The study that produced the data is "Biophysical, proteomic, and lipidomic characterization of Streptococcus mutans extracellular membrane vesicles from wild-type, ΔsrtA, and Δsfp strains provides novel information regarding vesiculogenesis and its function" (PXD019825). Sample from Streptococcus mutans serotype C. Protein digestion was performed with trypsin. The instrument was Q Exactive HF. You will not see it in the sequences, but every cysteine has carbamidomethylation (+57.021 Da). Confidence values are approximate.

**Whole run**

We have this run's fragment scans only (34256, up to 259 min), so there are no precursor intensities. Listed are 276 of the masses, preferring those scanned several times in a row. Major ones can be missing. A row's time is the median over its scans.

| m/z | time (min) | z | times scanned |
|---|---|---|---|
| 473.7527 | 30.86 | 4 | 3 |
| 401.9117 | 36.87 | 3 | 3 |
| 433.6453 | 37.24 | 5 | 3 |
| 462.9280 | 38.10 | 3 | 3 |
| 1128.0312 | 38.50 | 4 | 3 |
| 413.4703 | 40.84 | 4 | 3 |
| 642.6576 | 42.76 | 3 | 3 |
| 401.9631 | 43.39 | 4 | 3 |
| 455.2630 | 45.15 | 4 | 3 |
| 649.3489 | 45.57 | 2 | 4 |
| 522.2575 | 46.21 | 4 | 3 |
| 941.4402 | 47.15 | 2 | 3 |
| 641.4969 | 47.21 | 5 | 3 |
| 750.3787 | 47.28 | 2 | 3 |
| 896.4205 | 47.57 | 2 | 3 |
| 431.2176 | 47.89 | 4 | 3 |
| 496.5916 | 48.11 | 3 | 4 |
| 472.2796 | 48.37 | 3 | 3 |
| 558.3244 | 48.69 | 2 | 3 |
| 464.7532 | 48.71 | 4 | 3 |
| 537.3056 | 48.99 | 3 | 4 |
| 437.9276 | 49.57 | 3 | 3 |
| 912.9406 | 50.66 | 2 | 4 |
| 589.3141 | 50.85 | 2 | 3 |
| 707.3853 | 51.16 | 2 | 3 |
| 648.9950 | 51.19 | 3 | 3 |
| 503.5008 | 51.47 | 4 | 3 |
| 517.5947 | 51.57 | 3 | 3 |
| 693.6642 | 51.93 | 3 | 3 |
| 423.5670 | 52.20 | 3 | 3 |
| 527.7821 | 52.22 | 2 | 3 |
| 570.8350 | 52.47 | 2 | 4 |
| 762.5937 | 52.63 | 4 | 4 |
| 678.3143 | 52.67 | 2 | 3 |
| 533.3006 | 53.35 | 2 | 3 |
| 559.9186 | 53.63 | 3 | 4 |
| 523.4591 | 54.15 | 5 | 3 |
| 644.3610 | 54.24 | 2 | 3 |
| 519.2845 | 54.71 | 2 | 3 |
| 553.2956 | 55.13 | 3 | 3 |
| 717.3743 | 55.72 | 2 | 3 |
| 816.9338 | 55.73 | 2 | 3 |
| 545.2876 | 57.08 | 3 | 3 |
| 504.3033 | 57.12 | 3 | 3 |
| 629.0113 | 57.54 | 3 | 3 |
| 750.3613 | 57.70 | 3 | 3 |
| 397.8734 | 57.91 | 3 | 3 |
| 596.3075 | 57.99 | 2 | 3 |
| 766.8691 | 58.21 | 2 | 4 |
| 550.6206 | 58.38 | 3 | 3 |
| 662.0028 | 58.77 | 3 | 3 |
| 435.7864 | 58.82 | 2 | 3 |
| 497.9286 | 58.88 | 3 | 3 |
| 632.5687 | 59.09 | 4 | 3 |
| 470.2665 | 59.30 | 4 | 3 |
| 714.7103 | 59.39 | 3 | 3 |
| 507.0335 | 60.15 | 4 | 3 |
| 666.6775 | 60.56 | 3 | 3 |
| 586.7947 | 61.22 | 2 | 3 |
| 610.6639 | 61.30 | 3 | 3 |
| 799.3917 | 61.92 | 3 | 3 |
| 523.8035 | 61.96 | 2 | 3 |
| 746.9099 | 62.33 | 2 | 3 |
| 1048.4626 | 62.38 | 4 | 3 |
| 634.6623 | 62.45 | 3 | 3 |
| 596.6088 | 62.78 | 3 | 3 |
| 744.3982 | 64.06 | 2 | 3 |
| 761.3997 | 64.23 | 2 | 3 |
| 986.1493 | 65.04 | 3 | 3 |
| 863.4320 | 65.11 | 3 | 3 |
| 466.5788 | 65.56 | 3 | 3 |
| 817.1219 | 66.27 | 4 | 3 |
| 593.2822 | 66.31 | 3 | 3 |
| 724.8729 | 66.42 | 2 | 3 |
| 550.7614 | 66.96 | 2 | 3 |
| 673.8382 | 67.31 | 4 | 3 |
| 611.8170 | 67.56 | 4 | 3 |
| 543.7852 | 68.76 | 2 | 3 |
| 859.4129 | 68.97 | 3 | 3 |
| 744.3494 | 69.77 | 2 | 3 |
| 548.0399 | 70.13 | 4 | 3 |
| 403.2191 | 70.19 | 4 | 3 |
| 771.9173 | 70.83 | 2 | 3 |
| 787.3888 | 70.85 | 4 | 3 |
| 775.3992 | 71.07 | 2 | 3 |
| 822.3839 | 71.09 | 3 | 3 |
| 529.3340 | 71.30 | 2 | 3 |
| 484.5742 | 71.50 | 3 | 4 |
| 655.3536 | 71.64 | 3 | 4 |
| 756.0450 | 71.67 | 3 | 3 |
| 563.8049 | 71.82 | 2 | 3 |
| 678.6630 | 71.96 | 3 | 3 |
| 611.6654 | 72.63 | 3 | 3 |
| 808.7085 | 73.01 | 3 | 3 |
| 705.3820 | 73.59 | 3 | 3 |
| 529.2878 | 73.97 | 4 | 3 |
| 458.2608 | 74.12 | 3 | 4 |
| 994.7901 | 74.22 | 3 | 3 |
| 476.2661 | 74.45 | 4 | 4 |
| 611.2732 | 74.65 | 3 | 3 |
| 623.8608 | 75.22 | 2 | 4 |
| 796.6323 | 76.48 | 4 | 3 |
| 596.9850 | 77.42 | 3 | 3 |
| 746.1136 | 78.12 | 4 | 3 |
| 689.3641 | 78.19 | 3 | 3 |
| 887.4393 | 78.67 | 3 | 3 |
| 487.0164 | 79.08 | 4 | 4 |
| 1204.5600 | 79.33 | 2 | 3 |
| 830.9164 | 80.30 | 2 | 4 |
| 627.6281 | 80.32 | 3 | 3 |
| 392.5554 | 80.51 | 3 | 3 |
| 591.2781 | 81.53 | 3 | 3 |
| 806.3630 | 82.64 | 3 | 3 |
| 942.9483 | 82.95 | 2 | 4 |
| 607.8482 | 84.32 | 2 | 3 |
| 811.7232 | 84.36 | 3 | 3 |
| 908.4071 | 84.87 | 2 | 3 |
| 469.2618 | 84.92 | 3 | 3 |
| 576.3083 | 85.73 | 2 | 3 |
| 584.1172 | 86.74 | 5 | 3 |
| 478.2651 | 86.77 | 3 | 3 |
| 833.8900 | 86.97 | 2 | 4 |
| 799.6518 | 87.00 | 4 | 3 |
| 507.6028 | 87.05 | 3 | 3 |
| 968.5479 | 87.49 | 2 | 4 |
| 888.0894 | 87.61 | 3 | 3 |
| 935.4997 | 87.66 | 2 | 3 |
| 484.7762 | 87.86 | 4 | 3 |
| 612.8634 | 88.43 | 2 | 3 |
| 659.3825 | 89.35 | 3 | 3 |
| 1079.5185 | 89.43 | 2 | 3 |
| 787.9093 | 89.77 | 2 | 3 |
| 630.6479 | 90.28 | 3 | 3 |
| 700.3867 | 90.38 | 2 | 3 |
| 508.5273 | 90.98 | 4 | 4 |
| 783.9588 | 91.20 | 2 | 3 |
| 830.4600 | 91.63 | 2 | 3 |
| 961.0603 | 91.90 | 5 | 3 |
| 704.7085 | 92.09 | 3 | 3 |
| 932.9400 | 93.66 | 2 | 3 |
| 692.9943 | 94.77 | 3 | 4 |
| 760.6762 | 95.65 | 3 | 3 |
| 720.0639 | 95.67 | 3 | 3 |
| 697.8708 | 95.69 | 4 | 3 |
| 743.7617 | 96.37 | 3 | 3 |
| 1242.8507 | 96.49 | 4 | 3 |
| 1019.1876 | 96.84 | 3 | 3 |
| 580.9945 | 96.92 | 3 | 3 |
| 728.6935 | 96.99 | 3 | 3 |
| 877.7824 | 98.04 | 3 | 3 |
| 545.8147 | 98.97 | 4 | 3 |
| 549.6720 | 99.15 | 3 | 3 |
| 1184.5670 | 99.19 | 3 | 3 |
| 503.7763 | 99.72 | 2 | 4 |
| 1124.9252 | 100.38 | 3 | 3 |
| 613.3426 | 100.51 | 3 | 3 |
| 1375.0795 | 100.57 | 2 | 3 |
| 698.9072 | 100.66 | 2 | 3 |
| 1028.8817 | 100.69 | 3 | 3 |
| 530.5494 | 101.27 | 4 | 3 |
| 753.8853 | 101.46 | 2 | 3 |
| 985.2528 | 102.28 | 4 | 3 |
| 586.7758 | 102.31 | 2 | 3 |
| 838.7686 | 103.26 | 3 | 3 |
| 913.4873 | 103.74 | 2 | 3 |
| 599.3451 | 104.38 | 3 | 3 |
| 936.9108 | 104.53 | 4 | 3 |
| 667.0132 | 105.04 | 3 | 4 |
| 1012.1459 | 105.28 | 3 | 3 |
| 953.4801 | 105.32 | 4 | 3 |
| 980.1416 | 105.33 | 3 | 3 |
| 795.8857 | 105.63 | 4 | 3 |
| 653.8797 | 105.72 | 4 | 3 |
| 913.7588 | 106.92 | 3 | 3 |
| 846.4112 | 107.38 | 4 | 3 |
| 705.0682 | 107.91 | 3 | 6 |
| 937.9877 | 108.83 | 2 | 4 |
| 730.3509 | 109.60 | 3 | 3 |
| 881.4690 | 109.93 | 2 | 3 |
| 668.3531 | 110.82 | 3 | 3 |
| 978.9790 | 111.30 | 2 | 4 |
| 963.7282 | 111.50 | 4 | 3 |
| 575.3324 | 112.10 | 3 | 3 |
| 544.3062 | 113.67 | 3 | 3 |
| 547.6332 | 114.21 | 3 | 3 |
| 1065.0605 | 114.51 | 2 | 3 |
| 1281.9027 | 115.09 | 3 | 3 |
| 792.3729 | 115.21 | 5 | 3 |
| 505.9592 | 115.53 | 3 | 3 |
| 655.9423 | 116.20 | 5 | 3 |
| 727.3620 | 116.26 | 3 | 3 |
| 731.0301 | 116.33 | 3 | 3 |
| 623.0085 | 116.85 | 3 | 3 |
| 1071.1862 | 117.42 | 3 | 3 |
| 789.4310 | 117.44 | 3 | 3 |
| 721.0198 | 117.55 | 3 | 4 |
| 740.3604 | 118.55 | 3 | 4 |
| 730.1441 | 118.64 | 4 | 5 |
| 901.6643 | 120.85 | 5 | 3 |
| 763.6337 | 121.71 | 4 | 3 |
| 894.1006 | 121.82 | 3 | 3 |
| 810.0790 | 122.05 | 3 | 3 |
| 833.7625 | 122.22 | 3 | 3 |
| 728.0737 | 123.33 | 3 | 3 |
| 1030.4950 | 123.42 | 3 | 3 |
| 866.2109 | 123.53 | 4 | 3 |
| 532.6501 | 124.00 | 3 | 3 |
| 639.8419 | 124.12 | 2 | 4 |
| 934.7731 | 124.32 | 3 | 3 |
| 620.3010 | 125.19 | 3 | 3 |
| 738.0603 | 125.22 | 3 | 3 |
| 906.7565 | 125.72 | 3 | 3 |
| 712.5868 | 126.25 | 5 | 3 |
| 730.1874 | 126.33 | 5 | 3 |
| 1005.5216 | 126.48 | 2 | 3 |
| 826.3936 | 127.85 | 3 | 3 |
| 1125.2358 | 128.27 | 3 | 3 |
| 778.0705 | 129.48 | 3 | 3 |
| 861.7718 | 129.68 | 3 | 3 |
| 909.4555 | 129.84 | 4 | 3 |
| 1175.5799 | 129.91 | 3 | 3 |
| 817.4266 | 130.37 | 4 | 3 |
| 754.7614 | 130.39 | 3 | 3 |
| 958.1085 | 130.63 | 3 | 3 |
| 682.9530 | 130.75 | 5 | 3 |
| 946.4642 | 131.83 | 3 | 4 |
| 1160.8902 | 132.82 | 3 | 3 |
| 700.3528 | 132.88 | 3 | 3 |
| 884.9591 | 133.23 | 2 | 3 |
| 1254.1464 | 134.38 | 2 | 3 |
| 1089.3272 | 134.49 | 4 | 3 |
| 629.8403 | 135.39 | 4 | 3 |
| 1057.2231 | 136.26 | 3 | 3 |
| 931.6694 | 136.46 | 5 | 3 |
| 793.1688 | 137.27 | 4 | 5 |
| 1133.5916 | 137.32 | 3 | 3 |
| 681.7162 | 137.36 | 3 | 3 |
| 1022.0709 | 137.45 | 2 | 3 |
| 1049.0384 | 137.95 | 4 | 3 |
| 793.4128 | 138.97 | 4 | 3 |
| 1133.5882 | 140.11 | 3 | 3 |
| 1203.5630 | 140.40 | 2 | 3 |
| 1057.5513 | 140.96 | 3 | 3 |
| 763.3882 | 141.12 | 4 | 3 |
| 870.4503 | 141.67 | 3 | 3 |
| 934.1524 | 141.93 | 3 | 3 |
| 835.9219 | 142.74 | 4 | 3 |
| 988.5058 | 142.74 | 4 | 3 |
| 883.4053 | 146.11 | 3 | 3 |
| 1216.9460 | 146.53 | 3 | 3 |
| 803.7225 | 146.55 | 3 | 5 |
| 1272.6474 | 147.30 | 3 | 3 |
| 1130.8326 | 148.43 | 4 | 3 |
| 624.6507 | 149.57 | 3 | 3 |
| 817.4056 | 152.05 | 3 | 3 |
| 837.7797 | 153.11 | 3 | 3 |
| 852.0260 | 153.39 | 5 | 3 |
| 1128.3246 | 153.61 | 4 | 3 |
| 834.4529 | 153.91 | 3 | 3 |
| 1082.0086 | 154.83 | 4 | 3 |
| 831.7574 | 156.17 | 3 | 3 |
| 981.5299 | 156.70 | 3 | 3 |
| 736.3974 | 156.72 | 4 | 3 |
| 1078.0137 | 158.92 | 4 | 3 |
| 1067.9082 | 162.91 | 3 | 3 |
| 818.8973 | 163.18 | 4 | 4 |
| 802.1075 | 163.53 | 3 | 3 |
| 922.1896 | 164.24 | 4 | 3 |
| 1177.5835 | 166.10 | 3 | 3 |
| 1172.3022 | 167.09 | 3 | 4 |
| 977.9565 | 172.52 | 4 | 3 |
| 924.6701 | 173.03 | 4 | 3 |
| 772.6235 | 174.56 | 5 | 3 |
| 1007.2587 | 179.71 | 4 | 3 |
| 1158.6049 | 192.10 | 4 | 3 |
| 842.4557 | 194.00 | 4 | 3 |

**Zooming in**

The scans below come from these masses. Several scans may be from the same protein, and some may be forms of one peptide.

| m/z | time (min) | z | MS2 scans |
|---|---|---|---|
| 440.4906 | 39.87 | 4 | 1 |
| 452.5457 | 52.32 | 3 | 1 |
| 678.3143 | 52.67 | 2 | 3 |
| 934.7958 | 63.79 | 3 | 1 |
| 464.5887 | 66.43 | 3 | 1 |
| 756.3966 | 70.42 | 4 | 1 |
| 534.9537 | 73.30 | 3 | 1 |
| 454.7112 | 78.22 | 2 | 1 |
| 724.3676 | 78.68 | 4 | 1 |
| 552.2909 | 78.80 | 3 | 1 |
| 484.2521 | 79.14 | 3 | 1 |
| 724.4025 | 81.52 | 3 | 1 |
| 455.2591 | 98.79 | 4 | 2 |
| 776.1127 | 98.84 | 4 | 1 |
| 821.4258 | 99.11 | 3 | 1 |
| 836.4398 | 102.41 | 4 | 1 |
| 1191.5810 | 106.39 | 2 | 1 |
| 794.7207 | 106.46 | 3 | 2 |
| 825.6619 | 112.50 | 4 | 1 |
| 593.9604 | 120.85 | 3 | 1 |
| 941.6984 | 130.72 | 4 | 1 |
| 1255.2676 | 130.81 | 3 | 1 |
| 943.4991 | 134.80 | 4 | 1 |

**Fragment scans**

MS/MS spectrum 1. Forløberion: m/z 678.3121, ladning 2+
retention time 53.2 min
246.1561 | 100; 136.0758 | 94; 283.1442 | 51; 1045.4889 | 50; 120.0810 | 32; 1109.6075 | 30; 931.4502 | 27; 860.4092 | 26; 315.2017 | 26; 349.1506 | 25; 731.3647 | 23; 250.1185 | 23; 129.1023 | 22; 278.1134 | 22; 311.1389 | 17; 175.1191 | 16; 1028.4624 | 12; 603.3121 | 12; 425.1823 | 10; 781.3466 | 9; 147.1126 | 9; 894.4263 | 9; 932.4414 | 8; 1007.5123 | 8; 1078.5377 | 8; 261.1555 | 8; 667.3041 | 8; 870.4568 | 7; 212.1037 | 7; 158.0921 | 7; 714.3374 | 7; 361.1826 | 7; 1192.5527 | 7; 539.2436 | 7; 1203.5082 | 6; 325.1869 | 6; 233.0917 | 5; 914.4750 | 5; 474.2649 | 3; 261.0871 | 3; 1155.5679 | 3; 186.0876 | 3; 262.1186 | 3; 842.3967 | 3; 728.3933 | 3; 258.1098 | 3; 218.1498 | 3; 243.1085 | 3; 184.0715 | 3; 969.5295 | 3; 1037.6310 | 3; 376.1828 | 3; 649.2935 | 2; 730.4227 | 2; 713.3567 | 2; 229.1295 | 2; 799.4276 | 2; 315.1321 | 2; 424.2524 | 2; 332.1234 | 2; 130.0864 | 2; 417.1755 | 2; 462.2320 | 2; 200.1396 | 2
Marked peaks: 120.0810 Imm-F | 136.0758 Imm-Y | 158.0921 y1-NH3 | 175.1191 y1 | 186.0876 internal NA | 229.1295 y2-NH3 | 246.1561 y2 | 258.1098 internal EQ | 262.1186 internal FN | 283.1442 a2 | 311.1389 b2 | 315.1321 internal NAE | 361.1826 y3 | 425.1823 b3 | 474.2649 y4 | 603.3121 y5 | 713.3567 y6-H2O | 714.3374 y6-NH3 | 731.3647 y6 | 842.3967 y7-H2O | 860.4092 y7 | 931.4502 y8 | 1028.4624 y9-NH3 | 1045.4889 y9 | 1192.5527 y10
Top hit: YFNAEQELDAR (prob. 0.99)

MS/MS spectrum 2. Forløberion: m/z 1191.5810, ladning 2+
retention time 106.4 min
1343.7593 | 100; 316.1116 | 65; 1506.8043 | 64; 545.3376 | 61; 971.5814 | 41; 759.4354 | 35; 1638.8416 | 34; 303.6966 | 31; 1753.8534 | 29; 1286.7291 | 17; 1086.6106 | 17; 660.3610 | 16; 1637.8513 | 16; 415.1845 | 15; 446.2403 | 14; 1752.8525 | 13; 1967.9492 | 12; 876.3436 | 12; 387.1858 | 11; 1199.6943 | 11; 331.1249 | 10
Marked peaks: 316.1116 b3 | 331.1249 internal SQD | 387.1858 a4 | 415.1845 b4 | 545.3376 y4 | 660.3610 y5 | 759.4354 y6 | 876.3436 b8 | 971.5814 y8 | 1086.6106 y9 | 1199.6943 y10 | 1286.7291 y11 | 1343.7593 y12 | 1506.8043 y13 | 1637.8513 y14 | 1752.8525 y15 | 1967.9492 y17
Top hit: AEDVSQDMYGSIDLVVDKIER (prob. 0.99)

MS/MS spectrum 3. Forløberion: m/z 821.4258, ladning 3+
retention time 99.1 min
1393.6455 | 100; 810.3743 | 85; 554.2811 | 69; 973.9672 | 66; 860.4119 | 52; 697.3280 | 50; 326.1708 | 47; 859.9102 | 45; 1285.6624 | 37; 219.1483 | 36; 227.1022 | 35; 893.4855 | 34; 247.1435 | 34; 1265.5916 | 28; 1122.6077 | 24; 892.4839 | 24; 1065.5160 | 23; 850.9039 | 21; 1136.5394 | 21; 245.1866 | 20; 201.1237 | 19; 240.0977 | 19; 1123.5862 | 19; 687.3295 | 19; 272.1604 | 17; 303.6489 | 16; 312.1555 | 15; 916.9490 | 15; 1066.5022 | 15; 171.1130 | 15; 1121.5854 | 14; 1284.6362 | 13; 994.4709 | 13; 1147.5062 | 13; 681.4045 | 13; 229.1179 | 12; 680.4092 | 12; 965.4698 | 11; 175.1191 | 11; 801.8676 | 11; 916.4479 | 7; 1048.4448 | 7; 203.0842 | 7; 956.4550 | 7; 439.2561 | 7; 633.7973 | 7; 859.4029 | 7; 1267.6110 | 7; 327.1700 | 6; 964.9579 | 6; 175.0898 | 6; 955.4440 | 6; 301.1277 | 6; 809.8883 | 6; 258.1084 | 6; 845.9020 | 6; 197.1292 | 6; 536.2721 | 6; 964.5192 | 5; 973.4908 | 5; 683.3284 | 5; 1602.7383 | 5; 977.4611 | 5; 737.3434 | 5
Marked peaks: 171.1130 internal GL | 201.1237 internal EV-CO | 219.1483 a2 | 227.1022 internal PE | 229.1179 internal EV | 245.1866 y2 | 247.1435 b2 | 258.1084 internal Q[Deamidated]Q | 272.1604 internal ITG | 326.1708 internal PEV | 439.2561 internal PEVL | 554.2811 internal PEVLD | 697.3280 b13++ | 737.3434 b14-NH3++ | 801.8676 b15-NH3++ | 810.3743 b15++ | 850.9039 b16-H2O++ | 859.9102 b16++ | 860.4119 b16++ 13C | 916.4479 b17++ | 916.9490 b17++ 13C | 964.9579 b18-H2O++ | 973.9672 b18++ | 994.4709 b9 | 1065.5160 b10 | 1136.5394 b11 | 1265.5916 b12 | 1393.6455 b13
Top hit: VFVGSEHTHAAQ[Deamidated]QPEVLDITGLI (prob. 0.90); alternatively VFVGSEHTHAAQQ[Deamidated]PEVLDITGLI (prob. 0.05)
The doubt is over which residue is modified.

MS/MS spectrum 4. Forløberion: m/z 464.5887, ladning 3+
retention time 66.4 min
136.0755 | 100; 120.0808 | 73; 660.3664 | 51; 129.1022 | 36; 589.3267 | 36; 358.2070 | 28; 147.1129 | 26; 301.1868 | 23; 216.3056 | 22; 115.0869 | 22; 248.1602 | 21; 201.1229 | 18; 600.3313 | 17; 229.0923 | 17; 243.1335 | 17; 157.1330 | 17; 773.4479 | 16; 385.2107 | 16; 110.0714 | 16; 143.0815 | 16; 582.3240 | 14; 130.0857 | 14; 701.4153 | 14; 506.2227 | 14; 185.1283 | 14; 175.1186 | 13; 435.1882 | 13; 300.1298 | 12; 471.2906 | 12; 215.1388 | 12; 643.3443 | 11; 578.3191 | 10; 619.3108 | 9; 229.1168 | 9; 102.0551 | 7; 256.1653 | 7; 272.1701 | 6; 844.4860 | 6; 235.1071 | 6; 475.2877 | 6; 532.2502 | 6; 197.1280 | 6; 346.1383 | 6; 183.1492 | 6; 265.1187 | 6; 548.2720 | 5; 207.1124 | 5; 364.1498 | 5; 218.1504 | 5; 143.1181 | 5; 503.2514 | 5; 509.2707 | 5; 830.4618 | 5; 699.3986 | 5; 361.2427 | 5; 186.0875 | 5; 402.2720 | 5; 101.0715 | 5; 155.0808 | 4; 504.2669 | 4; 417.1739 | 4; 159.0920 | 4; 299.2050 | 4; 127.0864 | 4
Marked peaks: 102.0551 Imm-E | 115.0869 a2 | 129.1022 y1-H2O | 130.0857 y1-NH3 | 136.0755 Imm-Y | 143.0815 b2 | 147.1129 y1 | 157.1330 internal AI-CO | 185.1283 internal AI | 186.0875 internal AN | 197.1280 internal LT-H2O | 207.1124 internal YA-CO | 215.1388 internal LT | 229.0923 internal NN | 235.1071 internal YA | 243.1335 internal IE | 248.1602 y2 | 256.1653 b3 | 300.1298 internal ANN | 346.1383 internal EYA-H2O | 361.2427 y3 | 364.1498 internal EYA | 385.2107 b4 | 475.2877 y4 | 548.2720 b5 | 589.3267 y5 | 619.3108 b6 | 643.3443 y6-NH3 | 660.3664 y6 | 773.4479 y7 | 844.4860 y8
Top hit: AAIEYALANNLTK (prob. 0.99)

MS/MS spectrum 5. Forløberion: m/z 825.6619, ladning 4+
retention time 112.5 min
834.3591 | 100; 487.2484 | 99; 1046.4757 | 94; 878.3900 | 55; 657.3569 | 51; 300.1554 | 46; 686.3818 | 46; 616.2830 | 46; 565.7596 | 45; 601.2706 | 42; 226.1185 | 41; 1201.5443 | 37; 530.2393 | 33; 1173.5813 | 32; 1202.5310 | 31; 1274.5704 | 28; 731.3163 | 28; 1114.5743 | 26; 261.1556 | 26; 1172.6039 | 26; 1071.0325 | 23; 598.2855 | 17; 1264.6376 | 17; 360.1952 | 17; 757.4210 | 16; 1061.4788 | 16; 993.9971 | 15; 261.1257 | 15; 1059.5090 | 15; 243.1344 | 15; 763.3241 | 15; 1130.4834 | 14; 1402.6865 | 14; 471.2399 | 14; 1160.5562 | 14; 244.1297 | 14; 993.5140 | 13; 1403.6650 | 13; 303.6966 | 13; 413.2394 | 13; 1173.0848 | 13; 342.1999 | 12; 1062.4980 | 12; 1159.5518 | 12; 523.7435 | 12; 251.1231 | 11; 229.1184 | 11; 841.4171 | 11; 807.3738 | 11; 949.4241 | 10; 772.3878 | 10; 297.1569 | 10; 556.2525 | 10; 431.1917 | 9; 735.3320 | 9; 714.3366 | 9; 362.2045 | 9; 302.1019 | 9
Marked peaks: 226.1185 internal PQ | 229.1184 internal EV | 243.1344 internal IE | 244.1297 y4++ | 251.1231 a2 | 261.1556 y2 | 297.1569 internal APQ | 342.1999 internal IEV | 431.1917 y7-NH3++ | 487.2484 y4 | 523.7435 y9++ | 530.2393 b9++ | 565.7596 b10++ | 598.2855 y5-H2O | 601.2706 b11++ | 616.2830 y5 | 731.3163 y6 | 735.3320 a6 | 763.3241 b6 | 834.3591 b7 | 878.3900 y7 | 949.4241 y8 | 993.5140 y17++ | 1046.4757 y9 | 1071.0325 b19++ | 1159.5518 y10 | 1160.5562 y10 13C | 1201.5443 b11 | 1274.5704 y11 | 1402.6865 y12
Top hit: FMAEHFAPQAAIEVLEIKDLPAFDEPENK (prob. 0.99)
Looks chimeric with: LADIIM[Oxidation]VLAPDEIQKDIYKDEIAPNLSAGK (4+), giving 300.1554 b3 | 362.2045 y4 | 413.2394 b4 | 686.3818 y7 | 757.4210 y8 | 1114.5743 y11

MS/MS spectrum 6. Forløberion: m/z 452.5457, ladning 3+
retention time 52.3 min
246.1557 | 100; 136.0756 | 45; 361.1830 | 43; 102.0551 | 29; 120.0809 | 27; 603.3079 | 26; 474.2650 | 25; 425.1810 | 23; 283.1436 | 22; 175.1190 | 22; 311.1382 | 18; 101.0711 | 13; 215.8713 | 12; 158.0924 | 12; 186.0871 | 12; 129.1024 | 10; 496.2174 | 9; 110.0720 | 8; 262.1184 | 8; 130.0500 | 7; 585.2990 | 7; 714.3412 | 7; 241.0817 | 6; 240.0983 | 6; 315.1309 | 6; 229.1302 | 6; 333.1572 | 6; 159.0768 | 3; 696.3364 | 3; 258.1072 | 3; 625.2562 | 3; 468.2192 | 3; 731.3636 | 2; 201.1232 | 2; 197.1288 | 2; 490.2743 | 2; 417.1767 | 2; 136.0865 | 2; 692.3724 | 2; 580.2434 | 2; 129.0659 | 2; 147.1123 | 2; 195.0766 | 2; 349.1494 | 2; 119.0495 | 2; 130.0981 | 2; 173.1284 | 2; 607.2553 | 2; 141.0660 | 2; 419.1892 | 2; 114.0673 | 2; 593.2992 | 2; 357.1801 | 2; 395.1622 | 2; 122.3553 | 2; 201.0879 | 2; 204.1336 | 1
Same neutral mass as scan 1, at another charge. Recurring here: that scan's b2, b3, y1, y2, y3, y4, y5 and y6.
Marked peaks: 101.0711 Imm-Q | 102.0551 Imm-E | 120.0809 Imm-F | 136.0756 Imm-Y | 158.0924 y1-NH3 | 175.1190 y1 | 186.0871 internal NA | 201.0879 internal AE | 229.1302 y2-NH3 | 240.0983 internal EQ-H2O | 246.1557 y2 | 258.1072 internal EQ | 262.1184 internal FN | 283.1436 a2 | 311.1382 b2 | 315.1309 internal NAE | 333.1572 internal FNA | 357.1801 y6-H2O++ | 361.1830 y3 | 425.1810 b3 | 468.2192 a4 | 474.2650 y4 | 496.2174 b4 | 585.2990 y5-H2O | 603.3079 y5 | 607.2553 b5-H2O | 625.2562 b5 | 714.3412 y6-NH3 | 731.3636 y6
Top hit: YFNAEQELDAR (prob. 0.99)

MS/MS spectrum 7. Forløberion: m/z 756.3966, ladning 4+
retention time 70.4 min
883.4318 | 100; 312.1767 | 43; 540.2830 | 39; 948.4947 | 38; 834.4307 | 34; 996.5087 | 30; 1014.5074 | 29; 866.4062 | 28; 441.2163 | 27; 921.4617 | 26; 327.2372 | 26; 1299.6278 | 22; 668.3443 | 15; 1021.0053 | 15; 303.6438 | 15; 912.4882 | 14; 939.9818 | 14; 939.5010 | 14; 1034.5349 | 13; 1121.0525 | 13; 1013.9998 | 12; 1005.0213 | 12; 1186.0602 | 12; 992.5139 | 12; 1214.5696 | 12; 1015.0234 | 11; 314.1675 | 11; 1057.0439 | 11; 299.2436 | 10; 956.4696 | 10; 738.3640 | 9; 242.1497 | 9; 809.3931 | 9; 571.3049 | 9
Marked peaks: 242.1497 internal IQ | 299.2436 a3 | 312.1767 y2 | 314.1675 internal VVD | 327.2372 b3 | 441.2163 y3 | 540.2830 y4 | 668.3443 y5 | 738.3640 y6-NH3 | 866.4062 y7-NH3 | 883.4318 y7 | 912.4882 b8 | 939.5010 b17-H2O++ | 939.9818 b17-NH3++ | 948.4947 b17++ | 956.4696 y16++ | 996.5087 y8 | 1005.0213 b18-H2O++ | 1013.9998 b18++ | 1014.5074 b18++ 13C | 1214.5696 y10
Top hit: KVVVDLEEAQTERPTISMIQSQVEHR (prob. 0.90)

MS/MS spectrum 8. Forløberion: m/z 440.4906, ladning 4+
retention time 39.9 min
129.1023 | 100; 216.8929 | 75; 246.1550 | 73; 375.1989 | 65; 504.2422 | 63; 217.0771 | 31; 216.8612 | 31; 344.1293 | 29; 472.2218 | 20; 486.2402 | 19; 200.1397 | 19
Marked peaks: 246.1550 y2 | 344.1293 internal PMD | 375.1989 y3 | 472.2218 y8-NH3++ | 486.2402 y4-H2O | 504.2422 y4
Top hit: TKNITLKPMDIEEAR (prob. 0.60)

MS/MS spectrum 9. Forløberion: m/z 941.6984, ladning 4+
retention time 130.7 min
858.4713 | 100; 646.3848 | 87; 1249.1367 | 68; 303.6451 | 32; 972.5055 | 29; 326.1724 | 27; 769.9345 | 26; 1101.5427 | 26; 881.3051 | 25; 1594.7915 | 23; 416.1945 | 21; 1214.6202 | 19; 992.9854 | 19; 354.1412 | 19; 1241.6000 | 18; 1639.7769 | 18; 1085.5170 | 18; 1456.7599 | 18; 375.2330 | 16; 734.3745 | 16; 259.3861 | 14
Marked peaks: 354.1412 b3-H2O | 375.2330 y3 | 646.3848 y6 | 858.4713 y8 | 881.3051 b7 | 972.5055 y9 | 1101.5427 y10 | 1214.6202 y11 | 1249.1367 y22++ | 1456.7599 y13
Top hit: ENQCFSDLTATPFGNVLFEHEILENPDGTISLR (prob. 0.90)

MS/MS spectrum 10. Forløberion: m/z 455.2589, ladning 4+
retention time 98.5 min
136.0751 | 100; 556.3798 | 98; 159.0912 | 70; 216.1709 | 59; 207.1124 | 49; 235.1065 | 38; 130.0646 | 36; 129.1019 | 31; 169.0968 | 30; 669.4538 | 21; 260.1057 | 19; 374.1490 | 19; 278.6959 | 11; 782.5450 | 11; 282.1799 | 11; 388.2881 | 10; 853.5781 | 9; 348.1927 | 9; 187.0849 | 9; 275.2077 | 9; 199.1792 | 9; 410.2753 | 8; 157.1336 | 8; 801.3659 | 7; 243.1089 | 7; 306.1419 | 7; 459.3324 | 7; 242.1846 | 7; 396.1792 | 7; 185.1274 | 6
Marked peaks: no ion series assigned
Top hit: no reliable match

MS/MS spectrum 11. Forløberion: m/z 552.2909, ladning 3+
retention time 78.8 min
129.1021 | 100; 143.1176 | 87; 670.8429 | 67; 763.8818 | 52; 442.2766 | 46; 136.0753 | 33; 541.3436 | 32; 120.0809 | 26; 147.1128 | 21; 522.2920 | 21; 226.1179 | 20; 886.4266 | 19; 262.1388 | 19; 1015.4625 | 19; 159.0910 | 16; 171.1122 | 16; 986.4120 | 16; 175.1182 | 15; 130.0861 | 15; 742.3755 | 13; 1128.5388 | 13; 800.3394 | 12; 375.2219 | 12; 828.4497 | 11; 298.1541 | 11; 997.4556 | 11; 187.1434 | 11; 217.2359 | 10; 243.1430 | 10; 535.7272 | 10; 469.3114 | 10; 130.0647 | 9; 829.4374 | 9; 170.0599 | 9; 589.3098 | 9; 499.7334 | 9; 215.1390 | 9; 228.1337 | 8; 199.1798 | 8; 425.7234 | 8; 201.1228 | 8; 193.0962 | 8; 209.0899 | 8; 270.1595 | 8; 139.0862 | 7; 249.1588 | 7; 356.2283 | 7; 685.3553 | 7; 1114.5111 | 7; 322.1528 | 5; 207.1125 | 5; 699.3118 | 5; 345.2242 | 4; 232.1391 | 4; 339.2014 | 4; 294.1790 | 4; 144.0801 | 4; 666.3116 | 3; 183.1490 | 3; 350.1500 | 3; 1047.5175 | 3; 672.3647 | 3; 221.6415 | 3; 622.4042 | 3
Marked peaks: 136.0753 Imm-Y | 159.0910 Imm-W | 175.1182 y1 | 221.6415 y4++ | 232.1391 y2 | 298.1541 b2-NH3 | 345.2242 y3 | 442.2766 y4 | 541.3436 y5 | 589.3098 y11++ | 670.8429 y12++ | 763.8818 y13++ | 828.4497 y8 | 1114.5111 b9
Top hit: KWYIVDATDVPLGR with a sodium ion in place of a proton (+21.982 Da); the site is not settled (prob. 0.90)

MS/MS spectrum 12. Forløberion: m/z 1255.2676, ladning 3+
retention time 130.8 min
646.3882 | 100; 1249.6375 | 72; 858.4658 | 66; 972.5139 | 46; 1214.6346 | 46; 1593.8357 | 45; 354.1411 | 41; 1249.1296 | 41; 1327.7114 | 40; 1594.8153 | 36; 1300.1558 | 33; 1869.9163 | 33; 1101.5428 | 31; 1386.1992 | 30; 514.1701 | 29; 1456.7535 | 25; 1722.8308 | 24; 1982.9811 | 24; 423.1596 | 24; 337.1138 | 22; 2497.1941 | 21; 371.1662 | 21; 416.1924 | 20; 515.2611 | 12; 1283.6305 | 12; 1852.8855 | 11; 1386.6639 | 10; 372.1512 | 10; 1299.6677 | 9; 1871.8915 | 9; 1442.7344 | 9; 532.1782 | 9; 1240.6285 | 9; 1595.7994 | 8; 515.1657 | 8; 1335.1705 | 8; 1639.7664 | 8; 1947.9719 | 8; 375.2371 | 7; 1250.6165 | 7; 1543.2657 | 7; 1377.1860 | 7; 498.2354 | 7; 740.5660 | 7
The same neutral mass as scan 9, at another charge and at about the same time. The peaks in common include that scan's y3, y6, y8, y9, y10, y11, y13 and y22++.
Marked peaks: 354.1411 b3-H2O | 372.1512 b3 | 375.2371 y3 | 416.1924 internal PFGN | 514.1701 b4-H2O | 515.1657 b4-NH3 | 515.2611 internal PFGNV | 532.1782 b4 | 646.3882 y6 | 858.4658 y8 | 972.5139 y9 | 1101.5428 y10 | 1214.6346 y11 | 1240.6285 y22-NH3++ | 1249.1296 y22++ | 1249.6375 y22++ 13C | 1299.6677 y23++ | 1327.7114 y12 | 1335.1705 y24++ | 1377.1860 y25-NH3++ | 1456.7535 y13 | 1543.2657 y28++ | 1593.8357 y14 | 1722.8308 y15 | 1852.8855 y16-NH3 | 1869.9163 y16 | 1982.9811 y17
Top hit: ENQCFSDLTATPFGNVLFEHEILENPDGTISLR (prob. 0.99)

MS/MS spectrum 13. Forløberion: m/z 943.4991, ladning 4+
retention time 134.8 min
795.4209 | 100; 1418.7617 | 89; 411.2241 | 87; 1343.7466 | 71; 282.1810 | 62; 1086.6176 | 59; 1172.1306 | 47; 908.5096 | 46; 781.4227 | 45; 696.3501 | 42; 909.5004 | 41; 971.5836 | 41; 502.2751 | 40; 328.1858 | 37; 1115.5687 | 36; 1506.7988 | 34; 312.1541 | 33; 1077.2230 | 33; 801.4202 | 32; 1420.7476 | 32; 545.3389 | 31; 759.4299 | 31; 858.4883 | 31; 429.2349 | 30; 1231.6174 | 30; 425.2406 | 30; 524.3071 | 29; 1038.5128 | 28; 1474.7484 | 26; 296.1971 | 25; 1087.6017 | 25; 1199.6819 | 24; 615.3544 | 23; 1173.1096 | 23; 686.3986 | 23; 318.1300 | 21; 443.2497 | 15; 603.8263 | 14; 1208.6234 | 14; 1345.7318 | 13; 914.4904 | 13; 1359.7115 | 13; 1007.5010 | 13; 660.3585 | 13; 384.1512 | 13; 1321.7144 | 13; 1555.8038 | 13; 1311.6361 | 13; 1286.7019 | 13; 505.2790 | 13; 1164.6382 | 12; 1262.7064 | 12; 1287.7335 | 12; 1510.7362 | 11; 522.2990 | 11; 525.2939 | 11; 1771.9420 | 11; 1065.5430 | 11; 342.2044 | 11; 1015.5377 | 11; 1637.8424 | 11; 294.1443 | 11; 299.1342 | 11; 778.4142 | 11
Compared with scan 2, this peptide measures about 1388.82 Da heavier. Recurring here: scan 2's y5, y6, y8, y9, y10, y12, y13 and y14.
Marked peaks: 282.1810 internal PLA | 328.1858 b3 | 411.2241 b4-H2O | 429.2349 b4 | 443.2497 internal EVTI | 524.3071 b5-H2O | 545.3389 y4 | 660.3585 y5 | 759.4299 y6 | 858.4883 y7 | 971.5836 y8 | 1077.2230 y29+++ | 1086.6176 y9 | 1199.6819 y10 | 1343.7466 y12 | 1474.7484 y26++ | 1506.7988 y13 | 1637.8424 y14 | 1771.9420 y32++
Top hit: VEVTIPLAPVTLRAEDVSQDMYGSIDLVVDKIER (prob. 0.90)

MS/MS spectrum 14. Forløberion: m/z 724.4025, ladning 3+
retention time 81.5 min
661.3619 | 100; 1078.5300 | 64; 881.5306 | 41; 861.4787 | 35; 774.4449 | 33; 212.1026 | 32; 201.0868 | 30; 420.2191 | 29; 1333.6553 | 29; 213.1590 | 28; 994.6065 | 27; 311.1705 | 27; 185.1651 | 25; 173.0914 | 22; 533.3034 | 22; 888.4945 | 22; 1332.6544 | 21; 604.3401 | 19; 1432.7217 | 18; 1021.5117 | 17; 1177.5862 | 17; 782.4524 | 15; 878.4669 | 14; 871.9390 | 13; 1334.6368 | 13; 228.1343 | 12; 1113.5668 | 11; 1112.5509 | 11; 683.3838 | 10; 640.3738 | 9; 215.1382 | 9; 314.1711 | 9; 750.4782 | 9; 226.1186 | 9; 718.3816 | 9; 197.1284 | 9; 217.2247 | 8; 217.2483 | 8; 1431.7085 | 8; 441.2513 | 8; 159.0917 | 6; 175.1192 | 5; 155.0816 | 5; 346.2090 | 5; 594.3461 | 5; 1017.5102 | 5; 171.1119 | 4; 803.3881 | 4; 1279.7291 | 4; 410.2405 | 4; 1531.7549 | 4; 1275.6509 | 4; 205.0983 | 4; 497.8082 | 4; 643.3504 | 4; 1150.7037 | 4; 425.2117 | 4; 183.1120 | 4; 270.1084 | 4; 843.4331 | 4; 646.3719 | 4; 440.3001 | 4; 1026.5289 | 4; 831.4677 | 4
Marked peaks: 171.1119 internal LG | 175.1192 y1 | 185.1651 a2 | 197.1284 internal PV | 213.1590 b2 | 420.2191 y4 | 441.2513 internal PVMI | 497.8082 b9++ | 533.3034 y5 | 604.3401 y6 | 643.3504 y7-H2O | 661.3619 y7 | 750.4782 b7 | 774.4449 y8 | 861.4787 y9 | 881.5306 b8 | 994.6065 b9 | 1021.5117 y10 | 1078.5300 y11 | 1150.7037 b11 | 1177.5862 y12
Top hit: VLVNKPVMIVGCSLGALGTSR (prob. 0.99)
Looks chimeric with: AEINPNVVGYSFTMEEIKK (3+), giving 201.0868 b2 | 314.1711 b3 | 646.3719 y5 | 878.4669 y7 | 1332.6544 y11 | 1431.7085 y12

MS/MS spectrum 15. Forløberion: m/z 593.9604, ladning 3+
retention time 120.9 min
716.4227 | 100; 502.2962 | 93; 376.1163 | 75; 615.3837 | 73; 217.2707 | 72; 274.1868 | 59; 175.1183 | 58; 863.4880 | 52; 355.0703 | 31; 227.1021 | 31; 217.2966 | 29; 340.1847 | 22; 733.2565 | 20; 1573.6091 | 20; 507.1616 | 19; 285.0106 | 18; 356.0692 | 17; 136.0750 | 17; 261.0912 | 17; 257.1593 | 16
Marked peaks: 175.1183 y1 | 227.1021 internal PE | 257.1593 y2-NH3 | 261.0912 b2 | 274.1868 y2 | 340.1847 internal PEL | 376.1163 b3 | 502.2962 y4 | 507.1616 b4 | 615.3837 y5 | 716.4227 y6 | 733.2565 b6 | 863.4880 y7
Top hit: MEDMPELAFTLVEVR (prob. 0.99)

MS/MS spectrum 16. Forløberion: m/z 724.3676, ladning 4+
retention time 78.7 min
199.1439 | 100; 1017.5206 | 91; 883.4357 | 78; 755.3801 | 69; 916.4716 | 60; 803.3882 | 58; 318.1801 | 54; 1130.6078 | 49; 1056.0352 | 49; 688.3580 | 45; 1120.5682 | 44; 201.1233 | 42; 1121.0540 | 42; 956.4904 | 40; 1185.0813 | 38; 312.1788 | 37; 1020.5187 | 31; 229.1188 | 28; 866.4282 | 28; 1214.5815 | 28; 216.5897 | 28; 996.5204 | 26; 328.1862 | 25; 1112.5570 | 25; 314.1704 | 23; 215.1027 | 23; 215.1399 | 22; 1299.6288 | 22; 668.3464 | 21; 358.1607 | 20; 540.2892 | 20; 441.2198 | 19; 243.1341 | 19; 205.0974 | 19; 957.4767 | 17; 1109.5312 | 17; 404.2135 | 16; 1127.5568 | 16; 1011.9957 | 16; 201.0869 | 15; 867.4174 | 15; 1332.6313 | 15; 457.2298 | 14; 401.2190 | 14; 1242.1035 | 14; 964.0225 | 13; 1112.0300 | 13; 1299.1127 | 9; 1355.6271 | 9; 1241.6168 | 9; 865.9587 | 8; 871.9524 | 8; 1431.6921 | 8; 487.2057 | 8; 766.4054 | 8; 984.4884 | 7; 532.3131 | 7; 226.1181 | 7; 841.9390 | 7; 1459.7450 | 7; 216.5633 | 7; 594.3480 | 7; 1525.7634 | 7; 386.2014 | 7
Compared with scan 7, the neutral mass is about 128.12 Da lighter. Recurring here: scan 7's y2, y3, y4, y5, y7, y8, y10 and y16++.
Marked peaks: 199.1439 b2 | 201.0869 internal EA | 201.1233 internal IS | 215.1027 internal VD | 215.1399 internal TI | 229.1188 internal DL | 243.1341 internal LE | 312.1788 y2 | 314.1704 internal VVD | 328.1862 internal VDL | 358.1607 internal DLE | 441.2198 y3 | 457.2298 internal VDLE | 487.2057 internal DLEE | 540.2892 y4 | 668.3464 y5 | 755.3801 y6 | 766.4054 b7-H2O | 866.4282 y22+++ | 883.4357 y7 | 956.4904 y16++ | 996.5204 y8 | 1011.9957 y17-NH3++ | 1020.5187 y17++ | 1056.0352 y18++ | 1112.0300 y19-NH3++ | 1120.5682 y19++ | 1127.5568 y9 | 1185.0813 y20++ | 1214.5815 y10 | 1241.6168 y21++ | 1525.7634 y13
Top hit: VVVDLEEAQTERPTISMIQSQVEHR (prob. 0.90)
Looks chimeric with: FGILTLDGQVQEK (2+), giving 205.0974 b2 | 318.1801 b3 | 404.2135 y3 | 532.3131 b5 | 688.3580 y6 | 803.3882 y7 | 916.4716 y8 | 1017.5206 y9 | 1130.6078 y10

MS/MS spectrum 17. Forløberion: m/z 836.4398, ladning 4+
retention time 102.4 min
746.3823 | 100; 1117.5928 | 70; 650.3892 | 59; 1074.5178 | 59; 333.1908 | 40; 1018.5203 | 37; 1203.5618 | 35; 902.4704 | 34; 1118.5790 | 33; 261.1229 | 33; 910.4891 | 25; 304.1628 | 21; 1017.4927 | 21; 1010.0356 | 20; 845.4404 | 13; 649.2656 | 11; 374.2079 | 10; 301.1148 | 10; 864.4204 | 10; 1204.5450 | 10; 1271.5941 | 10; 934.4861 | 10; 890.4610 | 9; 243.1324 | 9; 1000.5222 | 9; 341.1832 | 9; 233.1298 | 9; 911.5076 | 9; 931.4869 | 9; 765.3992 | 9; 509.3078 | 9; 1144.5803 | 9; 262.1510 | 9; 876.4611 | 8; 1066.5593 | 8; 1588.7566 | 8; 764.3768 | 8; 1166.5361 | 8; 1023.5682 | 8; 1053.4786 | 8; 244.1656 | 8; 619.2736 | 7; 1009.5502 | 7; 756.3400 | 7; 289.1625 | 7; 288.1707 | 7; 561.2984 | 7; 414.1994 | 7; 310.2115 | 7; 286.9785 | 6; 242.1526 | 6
Marked peaks: 233.1298 internal PY-CO | 243.1324 internal IE | 261.1229 internal PY | 301.1148 internal GQD | 310.2115 internal PVI | 333.1908 y2 | 341.1832 internal PDK | 374.2079 internal IPY | 414.1994 internal GQDI | 561.2984 y4 | 650.3892 internal PDKPVI | 746.3823 y6 | 845.4404 y7 | 890.4610 b8 | 902.4704 y8 | 934.4861 y17-H2O++ | 1017.4927 y9 | 1018.5203 b9 | 1074.5178 y10 | 1117.5928 b10 | 1203.5618 y11
Top hit: VSFEEGKLQVPDKPVIPYIEGDGVGQDIWK (prob. 0.90)

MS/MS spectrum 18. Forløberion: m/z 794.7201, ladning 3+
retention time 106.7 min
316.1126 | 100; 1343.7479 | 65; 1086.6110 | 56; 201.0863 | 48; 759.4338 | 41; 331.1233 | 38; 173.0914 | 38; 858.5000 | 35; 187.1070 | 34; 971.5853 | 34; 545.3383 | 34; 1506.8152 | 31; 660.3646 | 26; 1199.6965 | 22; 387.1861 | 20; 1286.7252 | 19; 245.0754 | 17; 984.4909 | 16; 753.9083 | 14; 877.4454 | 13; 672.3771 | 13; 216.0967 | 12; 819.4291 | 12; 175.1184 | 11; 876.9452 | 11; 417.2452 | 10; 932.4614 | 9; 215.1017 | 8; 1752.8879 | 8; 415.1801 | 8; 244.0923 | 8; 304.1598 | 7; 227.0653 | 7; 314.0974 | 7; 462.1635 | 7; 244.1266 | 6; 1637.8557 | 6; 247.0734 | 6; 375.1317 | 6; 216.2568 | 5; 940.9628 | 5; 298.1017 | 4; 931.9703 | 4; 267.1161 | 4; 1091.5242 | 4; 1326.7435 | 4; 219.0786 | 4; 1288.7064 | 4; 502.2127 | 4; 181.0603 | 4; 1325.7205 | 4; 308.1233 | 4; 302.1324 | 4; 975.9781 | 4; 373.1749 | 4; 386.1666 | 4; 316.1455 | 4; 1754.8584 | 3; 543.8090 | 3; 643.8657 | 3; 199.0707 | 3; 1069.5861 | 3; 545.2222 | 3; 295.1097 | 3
Same neutral mass as scan 2, in a different charge state and at about the same time. Recurring here: that scan's y8, y9, y10, y11, y12, y13, y14 and y15.
Marked peaks: 173.0914 a2 | 175.1184 y1 | 187.1070 internal VS | 201.0863 b2 | 215.1017 internal DV | 216.0967 internal SQ | 219.0786 internal DM-CO | 227.0653 internal ED-H2O | 244.0923 internal QD | 244.1266 internal DK | 245.0754 internal ED | 247.0734 internal DM | 267.1161 internal MY-CO | 295.1097 internal MY | 298.1017 b3-H2O | 302.1324 internal DVS | 304.1598 y2 | 308.1233 internal YGS | 316.1126 b3 | 331.1233 internal SQD | 375.1317 internal QDM | 387.1861 a4 | 415.1801 b4 | 417.2452 y3 | 462.1635 internal SQDM | 502.2127 b5 | 543.8090 y9++ | 545.3383 y4 | 643.8657 y11++ | 660.3646 y5 | 672.3771 y12++ | 753.9083 y13++ | 759.4338 y6 | 819.4291 y14++ | 858.5000 y7 | 876.9452 y15++ | 877.4454 y15++ 13C | 931.9703 y16-H2O++ | 932.4614 y16-NH3++ | 940.9628 y16++ | 971.5853 y8 | 975.9781 y17-NH3++ | 984.4909 y17++ | 1069.5861 y9-NH3 | 1086.6110 y9 | 1091.5242 y19++ | 1199.6965 y10 | 1286.7252 y11 | 1343.7479 y12 | 1506.8152 y13 | 1637.8557 y14 | 1752.8879 y15
Top hit: AEDVSQDMYGSIDLVVDKIER (prob. 0.99)

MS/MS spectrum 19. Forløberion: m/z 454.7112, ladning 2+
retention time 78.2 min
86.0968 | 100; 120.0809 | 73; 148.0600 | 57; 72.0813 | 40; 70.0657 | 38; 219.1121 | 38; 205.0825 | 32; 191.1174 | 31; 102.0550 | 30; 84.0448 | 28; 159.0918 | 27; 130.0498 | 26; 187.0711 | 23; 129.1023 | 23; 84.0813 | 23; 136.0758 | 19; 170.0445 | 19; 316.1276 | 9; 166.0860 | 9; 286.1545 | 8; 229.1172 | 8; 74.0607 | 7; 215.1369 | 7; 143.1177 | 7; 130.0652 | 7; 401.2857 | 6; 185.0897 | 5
Marked peaks: 72.0813 Imm-V | 84.0448 Imm-E-H2O | 102.0550 Imm-E | 120.0809 Imm-F | 130.0498 y1-H2O | 148.0600 y1 | 159.0918 Imm-W | 187.0711 y2-H2O | 191.1174 a2 | 205.0825 y2 | 219.1121 b2 | 286.1545 internal VW | 316.1276 internal WE
Top hit: AFVWEAGE (prob. 0.90)

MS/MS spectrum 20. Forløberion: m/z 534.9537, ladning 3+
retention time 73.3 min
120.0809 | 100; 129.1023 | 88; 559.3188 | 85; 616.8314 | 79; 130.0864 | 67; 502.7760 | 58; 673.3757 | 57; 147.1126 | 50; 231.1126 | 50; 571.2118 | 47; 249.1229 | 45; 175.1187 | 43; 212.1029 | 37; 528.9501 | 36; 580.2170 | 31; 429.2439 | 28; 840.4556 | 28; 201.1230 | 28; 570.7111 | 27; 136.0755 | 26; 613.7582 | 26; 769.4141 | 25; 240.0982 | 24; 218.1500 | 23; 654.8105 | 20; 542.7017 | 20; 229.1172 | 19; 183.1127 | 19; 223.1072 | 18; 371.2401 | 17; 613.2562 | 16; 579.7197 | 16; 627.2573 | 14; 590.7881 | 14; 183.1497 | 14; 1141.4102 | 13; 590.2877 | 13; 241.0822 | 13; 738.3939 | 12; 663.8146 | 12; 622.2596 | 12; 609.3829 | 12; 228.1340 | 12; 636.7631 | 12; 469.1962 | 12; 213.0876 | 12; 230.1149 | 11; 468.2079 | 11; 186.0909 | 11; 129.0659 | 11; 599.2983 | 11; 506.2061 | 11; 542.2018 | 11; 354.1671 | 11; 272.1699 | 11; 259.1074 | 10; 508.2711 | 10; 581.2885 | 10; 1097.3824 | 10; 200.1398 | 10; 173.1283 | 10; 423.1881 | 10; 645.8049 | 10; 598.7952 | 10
Marked peaks: 120.0809 Imm-F | 175.1187 y1 | 201.1230 internal LD-CO | 229.1172 internal LD | 230.1149 a2 | 240.0982 b2-H2O | 241.0822 b2-NH3 | 354.1671 b3-NH3 | 371.2401 y3 | 429.2439 y7++ | 468.2079 b4-H2O | 469.1962 b4-NH3 | 502.7760 y8++ | 528.9501 prec-H2O+++ | 559.3188 y9++ | 581.2885 b5-H2O | 599.2983 b5 | 609.3829 y5-NH3 | 616.8314 y10++ | 673.3757 y11++ | 769.4141 y6-NH3 | 840.4556 y7-NH3
Top hit: QELDLFACVRPVR (prob. 0.99)

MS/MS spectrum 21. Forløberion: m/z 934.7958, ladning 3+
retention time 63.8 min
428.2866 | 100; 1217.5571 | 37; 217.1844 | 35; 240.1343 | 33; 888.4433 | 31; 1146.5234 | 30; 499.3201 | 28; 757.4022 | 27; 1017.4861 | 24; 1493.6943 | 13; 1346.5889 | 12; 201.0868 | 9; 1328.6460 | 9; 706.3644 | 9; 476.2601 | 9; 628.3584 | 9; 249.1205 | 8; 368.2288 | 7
Marked peaks: 201.0868 internal AE | 240.1343 b2-H2O | 249.1205 internal FT | 368.2288 b3-H2O | 428.2866 y4 | 476.2601 internal PAAHV | 499.3201 y5 | 628.3584 y6 | 757.4022 y7 | 888.4433 y8 | 1017.4861 y9 | 1146.5234 y10 | 1217.5571 y11 | 1328.6460 b24++ | 1346.5889 y12 | 1493.6943 y13
Top hit: EKKPAAHVFTAEFEAEEMEEAPAIK (prob. 0.90)

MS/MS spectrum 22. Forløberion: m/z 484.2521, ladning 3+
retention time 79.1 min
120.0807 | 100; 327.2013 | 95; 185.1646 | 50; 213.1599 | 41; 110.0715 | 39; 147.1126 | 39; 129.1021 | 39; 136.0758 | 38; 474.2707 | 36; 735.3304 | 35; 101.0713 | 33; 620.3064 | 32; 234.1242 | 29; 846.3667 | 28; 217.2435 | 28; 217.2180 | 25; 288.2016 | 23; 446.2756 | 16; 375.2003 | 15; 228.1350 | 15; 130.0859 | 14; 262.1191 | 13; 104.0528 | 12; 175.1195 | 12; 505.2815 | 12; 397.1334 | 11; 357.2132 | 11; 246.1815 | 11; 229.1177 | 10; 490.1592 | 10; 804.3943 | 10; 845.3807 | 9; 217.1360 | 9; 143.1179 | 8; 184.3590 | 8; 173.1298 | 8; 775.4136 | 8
Marked peaks: 101.0713 Imm-Q | 104.0528 Imm-M | 120.0807 Imm-F | 129.1021 y1-H2O | 130.0859 y1-NH3 | 147.1126 y1 | 185.1646 a2 | 213.1599 b2 | 228.1350 internal IN | 234.1242 internal NF-CO | 246.1815 y2 | 262.1191 internal NF | 327.2013 b3 | 357.2132 y3-NH3 | 375.2003 internal INF | 446.2756 a4 | 474.2707 b4 | 490.1592 internal QDDM | 505.2815 y4 | 620.3064 y5 | 735.3304 y6 | 845.3807 y7-H2O | 846.3667 y7-NH3
Top hit: VINFLQDDMQVK isolated at M+1 (prob. 0.99)

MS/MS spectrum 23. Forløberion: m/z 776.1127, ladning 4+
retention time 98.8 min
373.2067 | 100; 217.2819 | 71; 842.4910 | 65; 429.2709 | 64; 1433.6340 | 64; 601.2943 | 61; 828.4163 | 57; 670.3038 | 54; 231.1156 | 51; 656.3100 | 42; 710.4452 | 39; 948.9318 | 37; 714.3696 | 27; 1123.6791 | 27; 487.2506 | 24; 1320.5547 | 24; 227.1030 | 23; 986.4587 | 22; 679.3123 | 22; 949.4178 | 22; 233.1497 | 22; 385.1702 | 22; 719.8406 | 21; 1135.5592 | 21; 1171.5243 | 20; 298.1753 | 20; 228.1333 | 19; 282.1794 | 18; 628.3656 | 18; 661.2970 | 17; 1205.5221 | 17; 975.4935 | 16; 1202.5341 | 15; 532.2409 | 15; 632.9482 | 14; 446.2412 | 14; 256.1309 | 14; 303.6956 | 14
Marked peaks: 231.1156 b2 | 373.2067 y3 | 385.1702 internal PGTE | 487.2506 y4 | 532.2409 internal PGTEF | 601.2943 y5 | 714.3696 y6 | 828.4163 y7 | 975.4935 y8 | 1205.5221 y10 | 1320.5547 y11 | 1433.6340 y12
Top hit: VMPGTEFFLGHSEHVLDDDFNLNNPEK (prob. 0.90)

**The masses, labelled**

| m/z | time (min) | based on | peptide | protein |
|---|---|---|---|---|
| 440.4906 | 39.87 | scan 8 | TKNITLKPMDIEEAR (uncertain) | raiA, if the peptide is right |
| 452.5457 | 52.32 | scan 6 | YFNAEQELDAR | raiA |
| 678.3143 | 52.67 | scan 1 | YFNAEQELDAR | raiA |
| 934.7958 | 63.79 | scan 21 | EKKPAAHVFTAEFEAEEMEEAPAIK | raiA |
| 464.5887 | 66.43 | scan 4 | AAIEYALANNLTK | icd |
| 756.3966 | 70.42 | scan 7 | KVVVDLEEAQTERPTISMIQSQVEHR | ATP-cone domain-containing protein (A0AAX1K463) |
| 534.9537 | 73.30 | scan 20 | QELDLFACVRPVR | icd |
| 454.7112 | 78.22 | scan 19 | AFVWEAGE | NADPH-dependent FMN reductase-like domain-containing protein (Q8DW89) |
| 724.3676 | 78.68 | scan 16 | VVVDLEEAQTERPTISMIQSQVEHR | ATP-cone domain-containing protein (A0AAX1K463) |
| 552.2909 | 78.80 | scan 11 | KWYIVDATDVPLGR, carrying a sodium ion in place of a proton (+21.982 Da) at an undetermined site | rplM |
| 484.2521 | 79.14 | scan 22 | VINFLQDDMQVK isolated at M+1 | icd |
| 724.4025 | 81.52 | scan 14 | VLVNKPVMIVGCSLGALGTSR | NADPH-dependent FMN reductase-like domain-containing protein (Q8DW89) |
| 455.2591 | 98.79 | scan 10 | no label | - |
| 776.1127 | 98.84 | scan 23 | VMPGTEFFLGHSEHVLDDDFNLNNPEK | NADPH-dependent FMN reductase-like domain-containing protein (Q8DW89) |
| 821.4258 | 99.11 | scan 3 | VFVGSEHTHAAQ[Deamidated]QPEVLDITGLI (site uncertain) | rplM |
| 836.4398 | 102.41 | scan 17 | VSFEEGKLQVPDKPVIPYIEGDGVGQDIWK | icd |
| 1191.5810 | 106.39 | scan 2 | AEDVSQDMYGSIDLVVDKIER | raiA |
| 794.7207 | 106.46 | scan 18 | AEDVSQDMYGSIDLVVDKIER | raiA |
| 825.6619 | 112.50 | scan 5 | FMAEHFAPQAAIEVLEIKDLPAFDEPENK | NADPH-dependent FMN reductase-like domain-containing protein (Q8DW89) |
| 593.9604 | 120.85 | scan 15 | MEDMPELAFTLVEVR | a variant or close relative of Polyketide cyclase (A0AAX1K058) |
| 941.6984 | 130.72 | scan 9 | ENQCFSDLTATPFGNVLFEHEILENPDGTISLR | Polyketide cyclase (A0AAX1K058) |
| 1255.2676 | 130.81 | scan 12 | ENQCFSDLTATPFGNVLFEHEILENPDGTISLR | Polyketide cyclase (A0AAX1K058) |
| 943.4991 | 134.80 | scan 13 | VEVTIPLAPVTLRAEDVSQDMYGSIDLVVDKIER | raiA |

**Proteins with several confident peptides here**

- Scans 1, 2, 6, 13, 18 and 21: 4 peptides of Ribosome hibernation promoting factor (raiA, A0AAX1K1E3). These scans cover residues 31-41, 54-87 and 102-126 of its 182 residues. Scan 8 may belong here too.
- Scans 3 and 11: 2 peptides of Large ribosomal subunit protein uL13 (rplM, A0AAX1K2P0). These scans cover residues 16-29 and 126-148 of its 148 residues.
- Scans 4, 17, 20 and 22: 4 peptides of Isocitrate dehydrogenase [NADP] (icd, Q59940). These scans cover residues 5-34, 109-121, 164-175 and 201-213 of its 393 residues.
- Scans 5, 14, 19 and 23: 4 peptides of NADPH-dependent FMN reductase-like domain-containing protein (SMU_179, Q8DW89). These scans cover residues 22-50, 97-117, 135-161 and 193-200 of its 200 residues.
- Scans 7 and 16: 2 peptides of ATP-cone domain-containing protein (IGS65_003270, A0AAX1K463). These scans cover residues 46-71 of its 112 residues.
- Scans 9, 12 and 15: 2 peptides of Polyketide cyclase (IGS65_005685, A0AAX1K058) or of its close relatives.